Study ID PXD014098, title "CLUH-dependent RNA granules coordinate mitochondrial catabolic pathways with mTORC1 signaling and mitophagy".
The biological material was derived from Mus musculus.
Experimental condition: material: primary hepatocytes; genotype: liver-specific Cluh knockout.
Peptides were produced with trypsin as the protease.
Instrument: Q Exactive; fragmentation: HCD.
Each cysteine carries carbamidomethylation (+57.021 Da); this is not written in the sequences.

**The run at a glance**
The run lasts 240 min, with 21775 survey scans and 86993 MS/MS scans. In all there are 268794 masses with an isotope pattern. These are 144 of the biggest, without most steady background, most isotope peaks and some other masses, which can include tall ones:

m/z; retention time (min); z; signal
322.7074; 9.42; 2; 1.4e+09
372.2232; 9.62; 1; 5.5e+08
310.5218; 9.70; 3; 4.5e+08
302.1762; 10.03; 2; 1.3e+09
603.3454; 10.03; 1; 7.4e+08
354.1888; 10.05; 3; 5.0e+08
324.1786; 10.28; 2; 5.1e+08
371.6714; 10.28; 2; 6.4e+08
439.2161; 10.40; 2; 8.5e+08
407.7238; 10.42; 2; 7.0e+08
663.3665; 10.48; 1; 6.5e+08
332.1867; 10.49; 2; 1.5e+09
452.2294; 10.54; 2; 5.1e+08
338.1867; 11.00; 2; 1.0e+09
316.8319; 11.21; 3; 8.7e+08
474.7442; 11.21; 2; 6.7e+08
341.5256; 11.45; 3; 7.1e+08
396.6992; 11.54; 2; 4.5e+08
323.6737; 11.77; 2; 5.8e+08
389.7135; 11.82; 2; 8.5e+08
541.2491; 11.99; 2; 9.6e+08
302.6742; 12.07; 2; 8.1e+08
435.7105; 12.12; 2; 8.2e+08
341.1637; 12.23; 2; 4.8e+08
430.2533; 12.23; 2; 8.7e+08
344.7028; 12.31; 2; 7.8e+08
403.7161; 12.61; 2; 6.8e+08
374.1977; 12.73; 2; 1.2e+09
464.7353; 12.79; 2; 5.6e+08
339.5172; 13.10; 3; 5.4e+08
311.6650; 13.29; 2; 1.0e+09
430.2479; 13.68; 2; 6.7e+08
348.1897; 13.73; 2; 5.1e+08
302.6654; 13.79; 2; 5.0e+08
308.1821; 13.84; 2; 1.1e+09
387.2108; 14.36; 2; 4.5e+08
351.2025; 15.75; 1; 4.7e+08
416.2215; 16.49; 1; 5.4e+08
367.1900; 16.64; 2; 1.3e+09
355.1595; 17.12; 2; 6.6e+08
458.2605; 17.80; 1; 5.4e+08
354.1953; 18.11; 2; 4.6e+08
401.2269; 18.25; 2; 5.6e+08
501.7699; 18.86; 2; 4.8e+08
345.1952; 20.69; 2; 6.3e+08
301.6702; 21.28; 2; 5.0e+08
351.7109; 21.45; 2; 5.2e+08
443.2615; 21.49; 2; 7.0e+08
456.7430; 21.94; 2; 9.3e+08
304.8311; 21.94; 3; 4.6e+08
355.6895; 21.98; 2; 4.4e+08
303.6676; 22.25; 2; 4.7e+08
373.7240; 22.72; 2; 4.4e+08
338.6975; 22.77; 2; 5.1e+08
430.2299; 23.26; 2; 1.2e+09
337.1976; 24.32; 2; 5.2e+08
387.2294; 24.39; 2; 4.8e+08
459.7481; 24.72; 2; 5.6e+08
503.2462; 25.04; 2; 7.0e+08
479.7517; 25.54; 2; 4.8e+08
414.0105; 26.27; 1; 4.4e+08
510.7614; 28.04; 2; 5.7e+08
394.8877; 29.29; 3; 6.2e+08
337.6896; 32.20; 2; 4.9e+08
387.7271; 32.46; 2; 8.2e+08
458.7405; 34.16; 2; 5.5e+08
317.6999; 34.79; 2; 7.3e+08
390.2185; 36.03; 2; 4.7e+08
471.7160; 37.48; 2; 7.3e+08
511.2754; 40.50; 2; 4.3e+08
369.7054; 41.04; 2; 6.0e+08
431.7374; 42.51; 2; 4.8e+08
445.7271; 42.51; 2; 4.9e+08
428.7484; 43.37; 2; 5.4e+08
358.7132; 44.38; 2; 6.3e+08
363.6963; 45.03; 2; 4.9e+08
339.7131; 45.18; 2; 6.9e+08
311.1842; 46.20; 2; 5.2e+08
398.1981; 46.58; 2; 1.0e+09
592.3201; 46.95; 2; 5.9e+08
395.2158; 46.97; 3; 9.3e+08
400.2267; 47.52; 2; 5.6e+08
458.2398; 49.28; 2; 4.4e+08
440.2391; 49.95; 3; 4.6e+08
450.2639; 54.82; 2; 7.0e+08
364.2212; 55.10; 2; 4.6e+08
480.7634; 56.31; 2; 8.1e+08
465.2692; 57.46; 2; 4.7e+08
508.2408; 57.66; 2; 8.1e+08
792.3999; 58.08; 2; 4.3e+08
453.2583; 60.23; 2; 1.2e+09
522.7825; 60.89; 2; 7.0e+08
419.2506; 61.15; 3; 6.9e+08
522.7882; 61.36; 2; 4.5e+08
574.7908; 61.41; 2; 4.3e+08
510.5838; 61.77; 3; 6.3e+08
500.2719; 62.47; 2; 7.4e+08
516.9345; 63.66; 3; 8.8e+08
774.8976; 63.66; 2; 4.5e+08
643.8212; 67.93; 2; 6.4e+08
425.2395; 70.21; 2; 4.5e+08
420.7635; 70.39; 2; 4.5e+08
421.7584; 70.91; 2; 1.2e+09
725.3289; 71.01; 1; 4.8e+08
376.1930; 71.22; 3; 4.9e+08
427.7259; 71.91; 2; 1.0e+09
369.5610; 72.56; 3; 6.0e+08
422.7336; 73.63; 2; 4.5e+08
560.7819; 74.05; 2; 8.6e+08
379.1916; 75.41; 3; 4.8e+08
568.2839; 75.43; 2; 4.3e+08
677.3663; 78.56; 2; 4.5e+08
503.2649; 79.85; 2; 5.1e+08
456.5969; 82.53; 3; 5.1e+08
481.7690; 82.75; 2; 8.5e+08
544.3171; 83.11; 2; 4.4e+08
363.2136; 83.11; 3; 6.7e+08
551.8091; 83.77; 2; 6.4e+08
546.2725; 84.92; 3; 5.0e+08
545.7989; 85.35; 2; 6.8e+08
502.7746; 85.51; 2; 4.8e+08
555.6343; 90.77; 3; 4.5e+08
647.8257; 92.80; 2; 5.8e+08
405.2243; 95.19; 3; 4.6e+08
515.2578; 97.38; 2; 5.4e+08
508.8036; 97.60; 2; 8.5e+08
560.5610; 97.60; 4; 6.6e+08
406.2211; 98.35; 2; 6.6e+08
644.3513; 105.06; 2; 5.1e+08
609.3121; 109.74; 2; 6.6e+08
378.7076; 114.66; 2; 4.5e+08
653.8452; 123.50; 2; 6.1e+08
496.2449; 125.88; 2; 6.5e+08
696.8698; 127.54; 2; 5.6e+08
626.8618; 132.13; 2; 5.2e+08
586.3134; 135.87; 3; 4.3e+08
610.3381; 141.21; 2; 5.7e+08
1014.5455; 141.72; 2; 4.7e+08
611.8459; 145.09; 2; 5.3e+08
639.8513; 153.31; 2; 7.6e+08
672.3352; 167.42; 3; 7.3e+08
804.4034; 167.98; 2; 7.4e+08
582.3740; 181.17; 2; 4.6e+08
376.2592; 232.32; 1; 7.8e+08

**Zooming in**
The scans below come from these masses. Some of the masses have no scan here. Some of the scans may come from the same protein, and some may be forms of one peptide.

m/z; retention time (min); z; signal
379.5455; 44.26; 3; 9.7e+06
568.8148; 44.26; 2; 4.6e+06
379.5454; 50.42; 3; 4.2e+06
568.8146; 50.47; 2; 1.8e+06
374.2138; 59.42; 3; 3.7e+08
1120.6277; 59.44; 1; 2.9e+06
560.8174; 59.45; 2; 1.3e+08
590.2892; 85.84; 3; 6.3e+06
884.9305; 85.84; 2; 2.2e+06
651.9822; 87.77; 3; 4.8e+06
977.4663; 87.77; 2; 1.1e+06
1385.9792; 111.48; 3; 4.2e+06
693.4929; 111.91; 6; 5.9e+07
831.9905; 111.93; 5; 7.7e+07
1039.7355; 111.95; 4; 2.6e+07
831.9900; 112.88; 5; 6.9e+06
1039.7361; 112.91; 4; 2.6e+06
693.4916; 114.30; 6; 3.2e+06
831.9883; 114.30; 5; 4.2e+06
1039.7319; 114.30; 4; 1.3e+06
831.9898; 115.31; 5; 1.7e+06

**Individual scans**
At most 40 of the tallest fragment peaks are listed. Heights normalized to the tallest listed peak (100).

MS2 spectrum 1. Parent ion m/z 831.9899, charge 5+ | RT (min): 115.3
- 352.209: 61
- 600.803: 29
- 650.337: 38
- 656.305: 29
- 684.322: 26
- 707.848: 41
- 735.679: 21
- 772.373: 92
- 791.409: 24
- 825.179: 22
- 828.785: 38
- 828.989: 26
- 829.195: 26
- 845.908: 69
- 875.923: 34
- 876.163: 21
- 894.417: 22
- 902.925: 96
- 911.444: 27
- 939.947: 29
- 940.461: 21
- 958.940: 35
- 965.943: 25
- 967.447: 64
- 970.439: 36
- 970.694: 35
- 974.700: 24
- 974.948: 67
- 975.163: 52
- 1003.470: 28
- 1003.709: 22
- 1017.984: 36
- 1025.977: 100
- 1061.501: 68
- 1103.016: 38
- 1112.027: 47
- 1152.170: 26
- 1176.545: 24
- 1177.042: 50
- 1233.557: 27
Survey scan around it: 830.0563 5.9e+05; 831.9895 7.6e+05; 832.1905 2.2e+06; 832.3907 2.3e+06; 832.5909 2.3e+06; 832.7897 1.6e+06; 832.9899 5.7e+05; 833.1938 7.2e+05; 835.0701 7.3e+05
Explained peaks: 1025.977: b19²⁺; 902.925: y16²⁺; 772.373: y14²⁺; 845.908: y15²⁺; 1061.501: b20²⁺; 967.447: y17²⁺; 352.209: y6²⁺; 1177.042: b22²⁺ iso1; 1112.027: b21²⁺; 707.848: y13²⁺; 1103.016: b21-H2O²⁺; 650.337: y12²⁺; 1017.984: y18²⁺; 958.940: y17-NH3²⁺; 875.923: b15²⁺; 600.803: y11²⁺; 656.305: b5; 939.947: b17²⁺; 1233.557: b23²⁺; 911.444: b16²⁺; 684.322: b19³⁺; 1176.545: b22²⁺; 894.417: y16-NH3²⁺
Leading candidate: FLEEHPGGEEVLREQAGGDATENFEDVGHSTDARELSK (90%)
Source protein: Cytochrome b5 (Cyb5a, P56395)

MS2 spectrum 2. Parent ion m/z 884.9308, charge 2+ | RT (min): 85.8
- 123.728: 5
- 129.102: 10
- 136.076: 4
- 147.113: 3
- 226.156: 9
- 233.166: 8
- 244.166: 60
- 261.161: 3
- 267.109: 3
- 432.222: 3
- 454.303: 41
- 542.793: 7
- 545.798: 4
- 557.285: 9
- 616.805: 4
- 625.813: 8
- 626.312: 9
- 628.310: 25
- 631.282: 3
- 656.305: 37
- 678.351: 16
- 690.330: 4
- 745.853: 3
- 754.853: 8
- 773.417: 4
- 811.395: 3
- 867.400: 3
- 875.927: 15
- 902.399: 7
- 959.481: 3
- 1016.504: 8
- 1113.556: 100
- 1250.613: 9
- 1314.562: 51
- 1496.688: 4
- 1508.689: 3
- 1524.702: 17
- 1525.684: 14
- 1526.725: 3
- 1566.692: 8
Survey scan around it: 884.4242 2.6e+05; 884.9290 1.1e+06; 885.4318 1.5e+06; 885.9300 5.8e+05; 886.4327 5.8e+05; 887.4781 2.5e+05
Explained peaks: 1113.556: y10; 656.305: b5; 628.310: a5; 875.927: prec-H2O²⁺; 626.312: y11²⁺ iso1; 557.285: y10²⁺; 1250.613: y11; 1016.504: y9; 625.813: y11²⁺; 233.166: a2; 754.853: y13²⁺; 616.805: y11-H2O²⁺; 773.417: y6; 690.330: y12²⁺; 1508.689: y13; 867.400: b8; 261.161: b2; 811.395: y14²⁺; 267.109: internal-EH; 959.481: y8; 745.853: y13-H2O²⁺; 432.222: y3
Leading candidate: FLEEHPGGEEVLREQ (99%)
Source protein: Cytochrome b5 (Cyb5a, P56395)

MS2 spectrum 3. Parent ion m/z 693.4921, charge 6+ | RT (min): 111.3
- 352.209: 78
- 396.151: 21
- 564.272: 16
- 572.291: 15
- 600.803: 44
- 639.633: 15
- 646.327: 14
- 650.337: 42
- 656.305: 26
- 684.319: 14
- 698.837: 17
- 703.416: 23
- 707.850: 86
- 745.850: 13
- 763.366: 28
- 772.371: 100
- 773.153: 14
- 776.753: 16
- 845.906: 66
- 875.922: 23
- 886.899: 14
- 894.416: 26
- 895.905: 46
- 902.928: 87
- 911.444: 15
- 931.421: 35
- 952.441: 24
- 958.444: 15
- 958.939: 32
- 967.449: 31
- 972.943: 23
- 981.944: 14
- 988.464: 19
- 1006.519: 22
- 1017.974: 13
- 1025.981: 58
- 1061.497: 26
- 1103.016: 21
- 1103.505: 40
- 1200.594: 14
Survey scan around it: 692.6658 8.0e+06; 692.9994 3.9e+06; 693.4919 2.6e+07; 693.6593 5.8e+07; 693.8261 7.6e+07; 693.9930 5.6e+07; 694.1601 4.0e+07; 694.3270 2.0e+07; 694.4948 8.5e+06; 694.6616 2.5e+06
Same neutral mass as scan 1, at another charge, but 4 min earlier. Recurring here: that scan's y11²⁺, y12²⁺, y13²⁺, y14²⁺, y15²⁺, y16²⁺, y17²⁺ and y18²⁺.
Explained peaks: 772.371: y14²⁺; 902.928: y16²⁺; 707.850: y13²⁺; 352.209: y6²⁺; 845.906: y15²⁺; 1025.981: b19²⁺; 600.803: y11²⁺; 650.337: y12²⁺; 1103.505: b21-NH3²⁺; 958.939: y17-NH3²⁺; 967.449: y17²⁺; 763.366: y14-H2O²⁺; 1061.497: b20²⁺; 656.305: b5; 894.416: y16-NH3²⁺; 875.922: b15²⁺; 703.416: y6; 1006.519: y9; 1103.016: b21-H2O²⁺; 396.151: internal-EEH; 564.272: y15³⁺; 572.291: y10²⁺; 911.444: b16²⁺; 958.444: y17-H2O²⁺; 1200.594: y11; 684.319: b19³⁺; 1017.974: y18²⁺
Leading candidate: FLEEHPGGEEVLREQAGGDATENFEDVGHSTDARELSK (90%)
Source protein: Cytochrome b5 (Cyb5a, P56395)

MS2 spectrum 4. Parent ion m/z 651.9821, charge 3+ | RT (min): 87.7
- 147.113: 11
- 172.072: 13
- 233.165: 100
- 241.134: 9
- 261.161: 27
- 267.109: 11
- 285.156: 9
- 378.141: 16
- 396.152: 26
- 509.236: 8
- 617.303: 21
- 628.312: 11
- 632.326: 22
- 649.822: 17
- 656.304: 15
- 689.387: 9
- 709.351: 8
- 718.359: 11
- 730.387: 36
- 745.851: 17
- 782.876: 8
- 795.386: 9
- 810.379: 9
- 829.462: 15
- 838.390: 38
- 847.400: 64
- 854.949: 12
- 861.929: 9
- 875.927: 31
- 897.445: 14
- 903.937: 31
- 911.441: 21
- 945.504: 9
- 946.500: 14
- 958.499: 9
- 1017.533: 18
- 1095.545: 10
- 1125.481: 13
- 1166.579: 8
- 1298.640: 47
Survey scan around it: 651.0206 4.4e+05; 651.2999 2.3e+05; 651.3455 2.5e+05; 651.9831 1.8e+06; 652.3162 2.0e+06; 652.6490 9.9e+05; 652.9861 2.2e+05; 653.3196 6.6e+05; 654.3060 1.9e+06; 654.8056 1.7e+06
Compared with scan 2, this peptide measures about 185.08 Da heavier. Recurring here: that scan's b2 and b5. Shifted by that mass, divided by the ion's charge: that scan's y3 to 617.303 (y6 here), y6 to 958.499 (y9 here), y10 to 1298.640 (y13 here), y10²⁺ to 649.822 (y13²⁺ here), y11²⁺ to 718.359 (y14²⁺ here).
Explained peaks: 233.165: a2; 847.400: y16²⁺; 1298.640: y13; 838.390: y16-H2O²⁺; 730.387: y7; 903.937: y17²⁺; 875.927: b15²⁺; 261.161: b2; 396.152: internal-EEH; 617.303: y6; 911.441: b16²⁺; 649.822: y13²⁺; 378.141: internal-EEH-H2O; 829.462: y8; 656.304: b5; 1125.481: b10; 718.359: y14²⁺; 267.109: internal-EH; 628.312: a5; 810.379: b7; 958.499: y9; 709.351: y14-H2O²⁺; 509.236: internal-LEEH; 782.876: y15²⁺
Leading candidate: FLEEHPGGEEVLREQAGG (99%)
Source protein: Cytochrome b5 (Cyb5a, P56395)

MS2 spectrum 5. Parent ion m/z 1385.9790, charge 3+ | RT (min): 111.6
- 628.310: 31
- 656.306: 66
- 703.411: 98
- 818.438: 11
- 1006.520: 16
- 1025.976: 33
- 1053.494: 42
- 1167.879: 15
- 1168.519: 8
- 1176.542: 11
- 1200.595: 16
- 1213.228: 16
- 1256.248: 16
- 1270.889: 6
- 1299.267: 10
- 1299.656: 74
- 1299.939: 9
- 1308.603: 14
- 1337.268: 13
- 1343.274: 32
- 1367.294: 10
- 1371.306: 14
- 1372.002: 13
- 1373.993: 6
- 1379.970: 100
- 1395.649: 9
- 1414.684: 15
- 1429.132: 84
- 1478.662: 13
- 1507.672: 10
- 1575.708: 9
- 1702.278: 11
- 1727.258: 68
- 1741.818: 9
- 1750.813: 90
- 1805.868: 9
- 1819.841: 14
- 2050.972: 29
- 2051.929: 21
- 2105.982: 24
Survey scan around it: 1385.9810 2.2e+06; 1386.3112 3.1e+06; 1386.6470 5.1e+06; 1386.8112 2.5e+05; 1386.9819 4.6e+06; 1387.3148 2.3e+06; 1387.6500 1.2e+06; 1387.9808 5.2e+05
The same neutral mass as scan 1, at another charge, but 4 min earlier. The peaks in common include that scan's b5, b19²⁺ and b22²⁺.
Explained peaks: 1379.970: prec-H2O³⁺; 703.411: y6; 1429.132: b26²⁺; 1299.656: y12; 1727.258: b32²⁺; 656.306: b5; 1053.494: y19²⁺; 1025.976: b19²⁺; 628.310: a5; 2050.972: b19; 2105.982: y19; 1006.520: y9; 1200.595: y11; 1256.248: y35³⁺; 1414.684: y13; 1478.662: b27²⁺; 1176.542: b22²⁺; 1702.278: y32²⁺; 818.438: y7; 1299.267: y36³⁺; 1741.818: y33-H2O²⁺; 1575.708: b29²⁺
Leading candidate: FLEEHPGGEEVLREQAGGDATENFEDVGHSTDARELSK (90%)
Source protein: Cytochrome b5 (Cyb5a, P56395)

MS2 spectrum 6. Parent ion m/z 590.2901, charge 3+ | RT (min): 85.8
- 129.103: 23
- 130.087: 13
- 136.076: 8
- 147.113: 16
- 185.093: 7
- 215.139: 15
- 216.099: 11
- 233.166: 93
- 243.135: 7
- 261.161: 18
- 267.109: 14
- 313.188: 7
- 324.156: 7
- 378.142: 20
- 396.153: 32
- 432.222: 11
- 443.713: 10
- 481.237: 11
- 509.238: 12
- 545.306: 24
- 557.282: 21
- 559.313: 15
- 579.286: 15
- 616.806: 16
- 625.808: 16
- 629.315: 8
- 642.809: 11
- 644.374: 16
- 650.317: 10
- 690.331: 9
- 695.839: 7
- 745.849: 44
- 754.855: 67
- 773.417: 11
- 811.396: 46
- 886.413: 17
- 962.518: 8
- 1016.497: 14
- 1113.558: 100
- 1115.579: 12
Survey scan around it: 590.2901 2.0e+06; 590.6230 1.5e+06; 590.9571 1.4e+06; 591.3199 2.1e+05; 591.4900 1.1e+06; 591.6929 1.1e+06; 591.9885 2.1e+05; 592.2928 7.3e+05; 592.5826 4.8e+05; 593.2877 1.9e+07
Same neutral mass as scan 2, at another charge and at about the same time. Shared peaks include scan 2's y6, y9, y10, y10²⁺, y11²⁺, y12²⁺, y13²⁺ and y14²⁺.
Explained peaks: 1113.558: y10; 233.166: a2; 754.855: y13²⁺; 811.396: y14²⁺; 745.849: y13-H2O²⁺; 396.153: internal-EEH; 545.306: y4; 557.282: y10²⁺; 378.142: internal-EEH-H2O; 261.161: b2; 625.808: y11²⁺; 616.806: y11-H2O²⁺; 644.374: y5; 215.139: internal-LE-CO; 267.109: internal-EH; 1016.497: y9; 509.238: internal-LEEH; 773.417: y6; 432.222: y3; 690.331: y12²⁺; 243.135: internal-LE
Leading candidate: FLEEHPGGEEVLREQ (99%)
Source protein: Cytochrome b5 (Cyb5a, P56395)

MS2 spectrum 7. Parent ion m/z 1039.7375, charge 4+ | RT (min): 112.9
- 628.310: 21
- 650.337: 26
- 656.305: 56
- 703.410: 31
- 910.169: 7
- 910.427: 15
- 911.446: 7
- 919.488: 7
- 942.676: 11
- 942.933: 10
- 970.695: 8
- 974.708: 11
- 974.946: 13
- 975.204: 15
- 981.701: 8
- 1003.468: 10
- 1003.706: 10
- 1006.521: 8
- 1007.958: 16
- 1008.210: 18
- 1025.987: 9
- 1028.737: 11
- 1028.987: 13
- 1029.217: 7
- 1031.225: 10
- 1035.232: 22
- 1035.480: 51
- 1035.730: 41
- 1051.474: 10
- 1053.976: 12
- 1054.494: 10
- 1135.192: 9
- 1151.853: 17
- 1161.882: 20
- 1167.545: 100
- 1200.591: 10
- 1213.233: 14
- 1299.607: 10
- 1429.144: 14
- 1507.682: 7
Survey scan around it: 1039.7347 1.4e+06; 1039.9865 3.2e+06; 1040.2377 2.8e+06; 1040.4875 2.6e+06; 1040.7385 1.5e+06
The same neutral mass as scan 5, in a different charge state. The peaks in common include scan 5's b5, b19²⁺, b26²⁺, y6, y9 and y11.
Explained peaks: 1167.545: y33³⁺; 656.305: b5; 1035.480: prec-NH3⁴⁺; 1035.730: prec-NH3⁴⁺ iso1; 703.410: y6; 650.337: y12²⁺; 1035.232: prec-H2O⁴⁺; 628.310: a5; 1151.853: b32³⁺; 1213.233: y34³⁺; 1429.144: b26²⁺; 1200.591: y11; 1135.192: y32³⁺; 1025.987: b19²⁺; 1006.521: y9; 911.446: b16²⁺; 919.488: y8
Leading candidate: FLEEHPGGEEVLREQAGGDATENFEDVGHSTDARELSK (90%)
Source protein: Cytochrome b5 (Cyb5a, P56395)

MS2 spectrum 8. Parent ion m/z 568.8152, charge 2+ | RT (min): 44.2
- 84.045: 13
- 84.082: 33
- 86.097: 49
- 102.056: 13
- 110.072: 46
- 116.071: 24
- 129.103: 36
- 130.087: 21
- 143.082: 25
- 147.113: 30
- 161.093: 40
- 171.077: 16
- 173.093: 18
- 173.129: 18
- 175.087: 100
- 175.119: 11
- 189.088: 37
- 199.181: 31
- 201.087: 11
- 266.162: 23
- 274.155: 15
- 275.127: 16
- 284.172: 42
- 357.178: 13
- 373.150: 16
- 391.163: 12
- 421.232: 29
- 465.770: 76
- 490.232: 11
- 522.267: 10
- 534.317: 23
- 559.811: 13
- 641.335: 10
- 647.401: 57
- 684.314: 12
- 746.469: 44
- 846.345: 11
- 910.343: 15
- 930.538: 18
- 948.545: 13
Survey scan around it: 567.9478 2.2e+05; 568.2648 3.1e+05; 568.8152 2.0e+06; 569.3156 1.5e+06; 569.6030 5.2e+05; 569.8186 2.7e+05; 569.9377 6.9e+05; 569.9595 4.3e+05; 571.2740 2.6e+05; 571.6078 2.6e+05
Explained peaks: 647.401: y5; 86.097: imm(L/I); 110.072: imm(H); 746.469: y6; 284.172: y2; 161.093: a2; 189.088: b2; 129.103: y1-H2O; 84.082: imm(K-NH3); 147.113: y1; 421.232: y3; 534.317: y4; 266.162: y2-H2O; 130.087: y1-NH3; 171.077: b2-H2O; 373.150: b3-H2O; 275.127: internal-HH; 948.545: y7; 559.811: prec-H2O²⁺; 391.163: b3; 490.232: b4
Leading candidate: STW(+15.99)VILHHK (90%)
Source protein: Cytochrome b5 (Cyb5a, P56395)

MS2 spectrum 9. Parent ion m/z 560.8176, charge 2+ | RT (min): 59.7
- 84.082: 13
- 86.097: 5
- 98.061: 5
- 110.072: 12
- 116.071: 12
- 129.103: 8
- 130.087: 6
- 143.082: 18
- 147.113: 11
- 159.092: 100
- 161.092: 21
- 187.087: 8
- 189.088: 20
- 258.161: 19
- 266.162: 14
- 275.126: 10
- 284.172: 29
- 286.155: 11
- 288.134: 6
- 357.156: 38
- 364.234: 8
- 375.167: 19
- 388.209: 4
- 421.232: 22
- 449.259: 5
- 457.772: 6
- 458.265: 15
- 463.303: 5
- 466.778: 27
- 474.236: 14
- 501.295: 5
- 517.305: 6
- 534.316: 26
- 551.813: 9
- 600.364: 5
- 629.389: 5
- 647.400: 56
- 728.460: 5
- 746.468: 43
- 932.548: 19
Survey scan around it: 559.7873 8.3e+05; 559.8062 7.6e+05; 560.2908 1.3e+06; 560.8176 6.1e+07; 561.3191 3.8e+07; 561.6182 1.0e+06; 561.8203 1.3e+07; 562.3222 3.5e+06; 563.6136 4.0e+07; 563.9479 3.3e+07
Relative to scan 8, this peptide measures about 16.00 Da lighter. Shared peaks include that scan's b2, y1, y2, y3, y4, y5 and y6. Shifted by that mass: scan 8's b3 to 375.167, b4 to 474.236, y7 to 932.548.
Explained peaks: 159.092: imm(W); 647.400: y5; 746.468: y6; 357.156: b3-H2O; 284.172: y2; 466.778: y7²⁺; 534.316: y4; 421.232: y3; 161.092: a2; 189.088: b2; 375.167: b3; 258.161: internal-WV-CO; 932.548: y7; 458.265: y7-NH3²⁺; 266.162: y2-H2O; 474.236: b4; 84.082: imm(K-NH3); 110.072: imm(H); 147.113: y1; 286.155: internal-WV; 275.126: internal-HH; 551.813: prec-H2O²⁺; 129.103: y1-H2O; 364.234: internal-ILH; 517.305: y8²⁺; 288.134: internal-TW; 130.087: y1-NH3; 463.303: internal-VILH; 86.097: imm(L/I); 501.295: internal-ILHH; 388.209: internal-LHH
Leading candidate: STWVILHHK (99%)
Source protein: Cytochrome b5 (Cyb5a, P56395)

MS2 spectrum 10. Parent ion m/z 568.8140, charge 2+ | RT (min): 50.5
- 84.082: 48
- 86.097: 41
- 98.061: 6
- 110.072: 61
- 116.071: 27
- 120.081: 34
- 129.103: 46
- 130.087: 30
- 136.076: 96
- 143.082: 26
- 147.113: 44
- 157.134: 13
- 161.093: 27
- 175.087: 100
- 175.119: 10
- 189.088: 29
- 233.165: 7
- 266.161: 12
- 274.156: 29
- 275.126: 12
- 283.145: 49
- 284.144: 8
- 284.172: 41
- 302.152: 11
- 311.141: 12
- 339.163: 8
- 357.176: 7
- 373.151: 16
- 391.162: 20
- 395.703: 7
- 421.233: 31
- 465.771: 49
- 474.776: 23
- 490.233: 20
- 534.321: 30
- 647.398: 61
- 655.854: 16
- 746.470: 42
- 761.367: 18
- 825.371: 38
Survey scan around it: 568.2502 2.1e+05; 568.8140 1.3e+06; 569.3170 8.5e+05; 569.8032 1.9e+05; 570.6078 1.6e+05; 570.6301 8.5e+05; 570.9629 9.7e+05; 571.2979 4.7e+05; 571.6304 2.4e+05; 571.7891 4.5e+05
Same precursor as scan 8, but 6 min later. The peaks in common include that scan's b3, b4, y1, y2, y3, y4, y5 and y6.
Explained peaks: 110.072: imm(H); 647.398: y5; 84.082: imm(K-NH3); 129.103: y1-H2O; 147.113: y1; 746.470: y6; 86.097: imm(L/I); 284.172: y2; 421.233: y3; 534.321: y4; 130.087: y1-NH3; 274.156: internal-W(+15.99)V-CO; 189.088: b2; 161.093: a2; 474.776: y7²⁺; 391.162: b3; 490.233: b4; 373.151: b3-H2O; 266.161: y2-H2O; 275.126: internal-HH; 302.152: internal-W(+15.99)V
Leading candidate: STW(+15.99)VILHHK (90%)
Source protein: Cytochrome b5 (Cyb5a, P56395)

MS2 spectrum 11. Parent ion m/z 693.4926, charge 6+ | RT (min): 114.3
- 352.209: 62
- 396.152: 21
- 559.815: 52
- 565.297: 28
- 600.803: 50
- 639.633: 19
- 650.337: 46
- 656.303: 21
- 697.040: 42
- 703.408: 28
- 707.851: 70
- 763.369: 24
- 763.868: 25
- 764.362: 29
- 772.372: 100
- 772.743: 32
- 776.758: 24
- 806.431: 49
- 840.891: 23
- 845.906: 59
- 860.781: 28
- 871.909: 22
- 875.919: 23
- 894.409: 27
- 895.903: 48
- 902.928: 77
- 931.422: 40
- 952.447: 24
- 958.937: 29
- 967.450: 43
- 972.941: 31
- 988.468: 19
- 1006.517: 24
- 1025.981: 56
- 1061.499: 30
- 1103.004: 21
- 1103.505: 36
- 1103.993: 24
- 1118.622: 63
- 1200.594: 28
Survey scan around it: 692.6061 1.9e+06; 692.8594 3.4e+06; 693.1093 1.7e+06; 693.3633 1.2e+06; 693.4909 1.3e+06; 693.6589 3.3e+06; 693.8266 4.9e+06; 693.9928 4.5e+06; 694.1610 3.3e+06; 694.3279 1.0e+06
Same neutral mass as scan 1, in a different charge state. The peaks in common include that scan's y6²⁺, y11²⁺, y12²⁺, y13²⁺, y14²⁺, y15²⁺, y16²⁺ and y17²⁺.
Explained peaks: 772.372: y14²⁺; 902.928: y16²⁺; 707.851: y13²⁺; 352.209: y6²⁺; 845.906: y15²⁺; 1025.981: b19²⁺; 600.803: y11²⁺; 650.337: y12²⁺; 967.450: y17²⁺; 1103.505: b21-NH3²⁺; 1061.499: b20²⁺; 958.937: y17-NH3²⁺; 1200.594: y11; 703.408: y6; 894.409: y16-NH3²⁺; 763.868: y14-H2O²⁺ iso1; 763.369: y14-H2O²⁺; 1006.517: y9; 875.919: b15²⁺; 656.303: b5; 396.152: internal-EEH
Leading candidate: FLEEHPGGEEVLREQAGGDATENFEDVGHSTDARELSK (90%)
Source protein: Cytochrome b5 (Cyb5a, P56395)

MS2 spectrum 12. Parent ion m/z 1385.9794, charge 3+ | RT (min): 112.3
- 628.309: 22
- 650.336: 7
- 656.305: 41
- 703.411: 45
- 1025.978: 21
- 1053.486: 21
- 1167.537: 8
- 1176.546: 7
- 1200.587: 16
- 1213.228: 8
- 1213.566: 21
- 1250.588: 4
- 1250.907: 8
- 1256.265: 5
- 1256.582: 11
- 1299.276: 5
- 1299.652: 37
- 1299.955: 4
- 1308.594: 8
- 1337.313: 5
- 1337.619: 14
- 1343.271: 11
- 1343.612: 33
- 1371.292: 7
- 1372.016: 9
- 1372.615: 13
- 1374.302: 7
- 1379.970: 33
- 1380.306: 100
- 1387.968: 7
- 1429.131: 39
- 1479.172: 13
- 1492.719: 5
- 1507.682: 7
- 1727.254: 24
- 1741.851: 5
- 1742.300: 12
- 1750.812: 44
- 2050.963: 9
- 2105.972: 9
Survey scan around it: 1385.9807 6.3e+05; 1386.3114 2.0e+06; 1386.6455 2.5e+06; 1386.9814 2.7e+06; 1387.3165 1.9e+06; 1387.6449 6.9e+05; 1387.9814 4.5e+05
Same precursor as scan 5. Shared peaks include that scan's b22²⁺, b26²⁺, b32²⁺, y6, y11, y12, y19 and y19²⁺.
Explained peaks: 1380.306: prec-NH3³⁺; 703.411: y6; 1750.812: b15; 656.305: b5; 1429.131: b26²⁺; 1299.652: y12; 1379.970: prec-H2O³⁺; 1727.254: b32²⁺; 628.309: a5; 1025.978: b19²⁺; 1053.486: y19²⁺; 1200.587: y11; 1337.619: b12; 1742.300: y33-NH3²⁺; 2050.963: b19; 2105.972: y19; 1167.537: b22-H2O²⁺; 650.336: y12²⁺; 1507.682: y28-NH3²⁺; 1176.546: b22²⁺
Leading candidate: FLEEHPGGEEVLREQAGGDATENFEDVGHSTDARELSK (60%)
Source protein: Cytochrome b5 (Cyb5a, P56395), if the peptide is right

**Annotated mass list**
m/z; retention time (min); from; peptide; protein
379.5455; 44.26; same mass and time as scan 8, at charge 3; STW(+15.99)VILHHK; Cyb5a
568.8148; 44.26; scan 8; STW(+15.99)VILHHK; Cyb5a
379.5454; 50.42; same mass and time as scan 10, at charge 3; STW(+15.99)VILHHK; Cyb5a
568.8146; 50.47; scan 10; STW(+15.99)VILHHK; Cyb5a
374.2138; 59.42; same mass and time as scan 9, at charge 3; STWVILHHK; Cyb5a
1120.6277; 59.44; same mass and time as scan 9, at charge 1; STWVILHHK; Cyb5a
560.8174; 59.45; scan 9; STWVILHHK; Cyb5a
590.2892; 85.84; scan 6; FLEEHPGGEEVLREQ; Cyb5a
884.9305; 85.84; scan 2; FLEEHPGGEEVLREQ; Cyb5a
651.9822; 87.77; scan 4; FLEEHPGGEEVLREQAGG; Cyb5a
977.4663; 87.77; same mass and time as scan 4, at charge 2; FLEEHPGGEEVLREQAGG; Cyb5a
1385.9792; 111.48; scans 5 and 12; FLEEHPGGEEVLREQAGGDATENFEDVGHSTDARELSK; Cyb5a
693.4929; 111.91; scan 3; FLEEHPGGEEVLREQAGGDATENFEDVGHSTDARELSK; Cyb5a
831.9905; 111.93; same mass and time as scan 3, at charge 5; FLEEHPGGEEVLREQAGGDATENFEDVGHSTDARELSK; Cyb5a
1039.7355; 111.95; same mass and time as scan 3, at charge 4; FLEEHPGGEEVLREQAGGDATENFEDVGHSTDARELSK; Cyb5a
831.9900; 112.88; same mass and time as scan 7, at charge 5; FLEEHPGGEEVLREQAGGDATENFEDVGHSTDARELSK; Cyb5a
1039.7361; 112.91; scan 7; FLEEHPGGEEVLREQAGGDATENFEDVGHSTDARELSK; Cyb5a
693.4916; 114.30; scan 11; FLEEHPGGEEVLREQAGGDATENFEDVGHSTDARELSK; Cyb5a
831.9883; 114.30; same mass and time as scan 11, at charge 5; FLEEHPGGEEVLREQAGGDATENFEDVGHSTDARELSK; Cyb5a
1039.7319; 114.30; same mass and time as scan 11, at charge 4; FLEEHPGGEEVLREQAGGDATENFEDVGHSTDARELSK; Cyb5a
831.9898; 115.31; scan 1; FLEEHPGGEEVLREQAGGDATENFEDVGHSTDARELSK; Cyb5a

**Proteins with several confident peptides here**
- Scans 1, 2, 3, 4, 5, 6, 7, 8, 9, 10 and 11: 4 peptides of Cytochrome b5 (Cyb5a, P56395). These scans cover residues 25-33 and 40-77 of its 134 residues. Scan 12 may belong here too.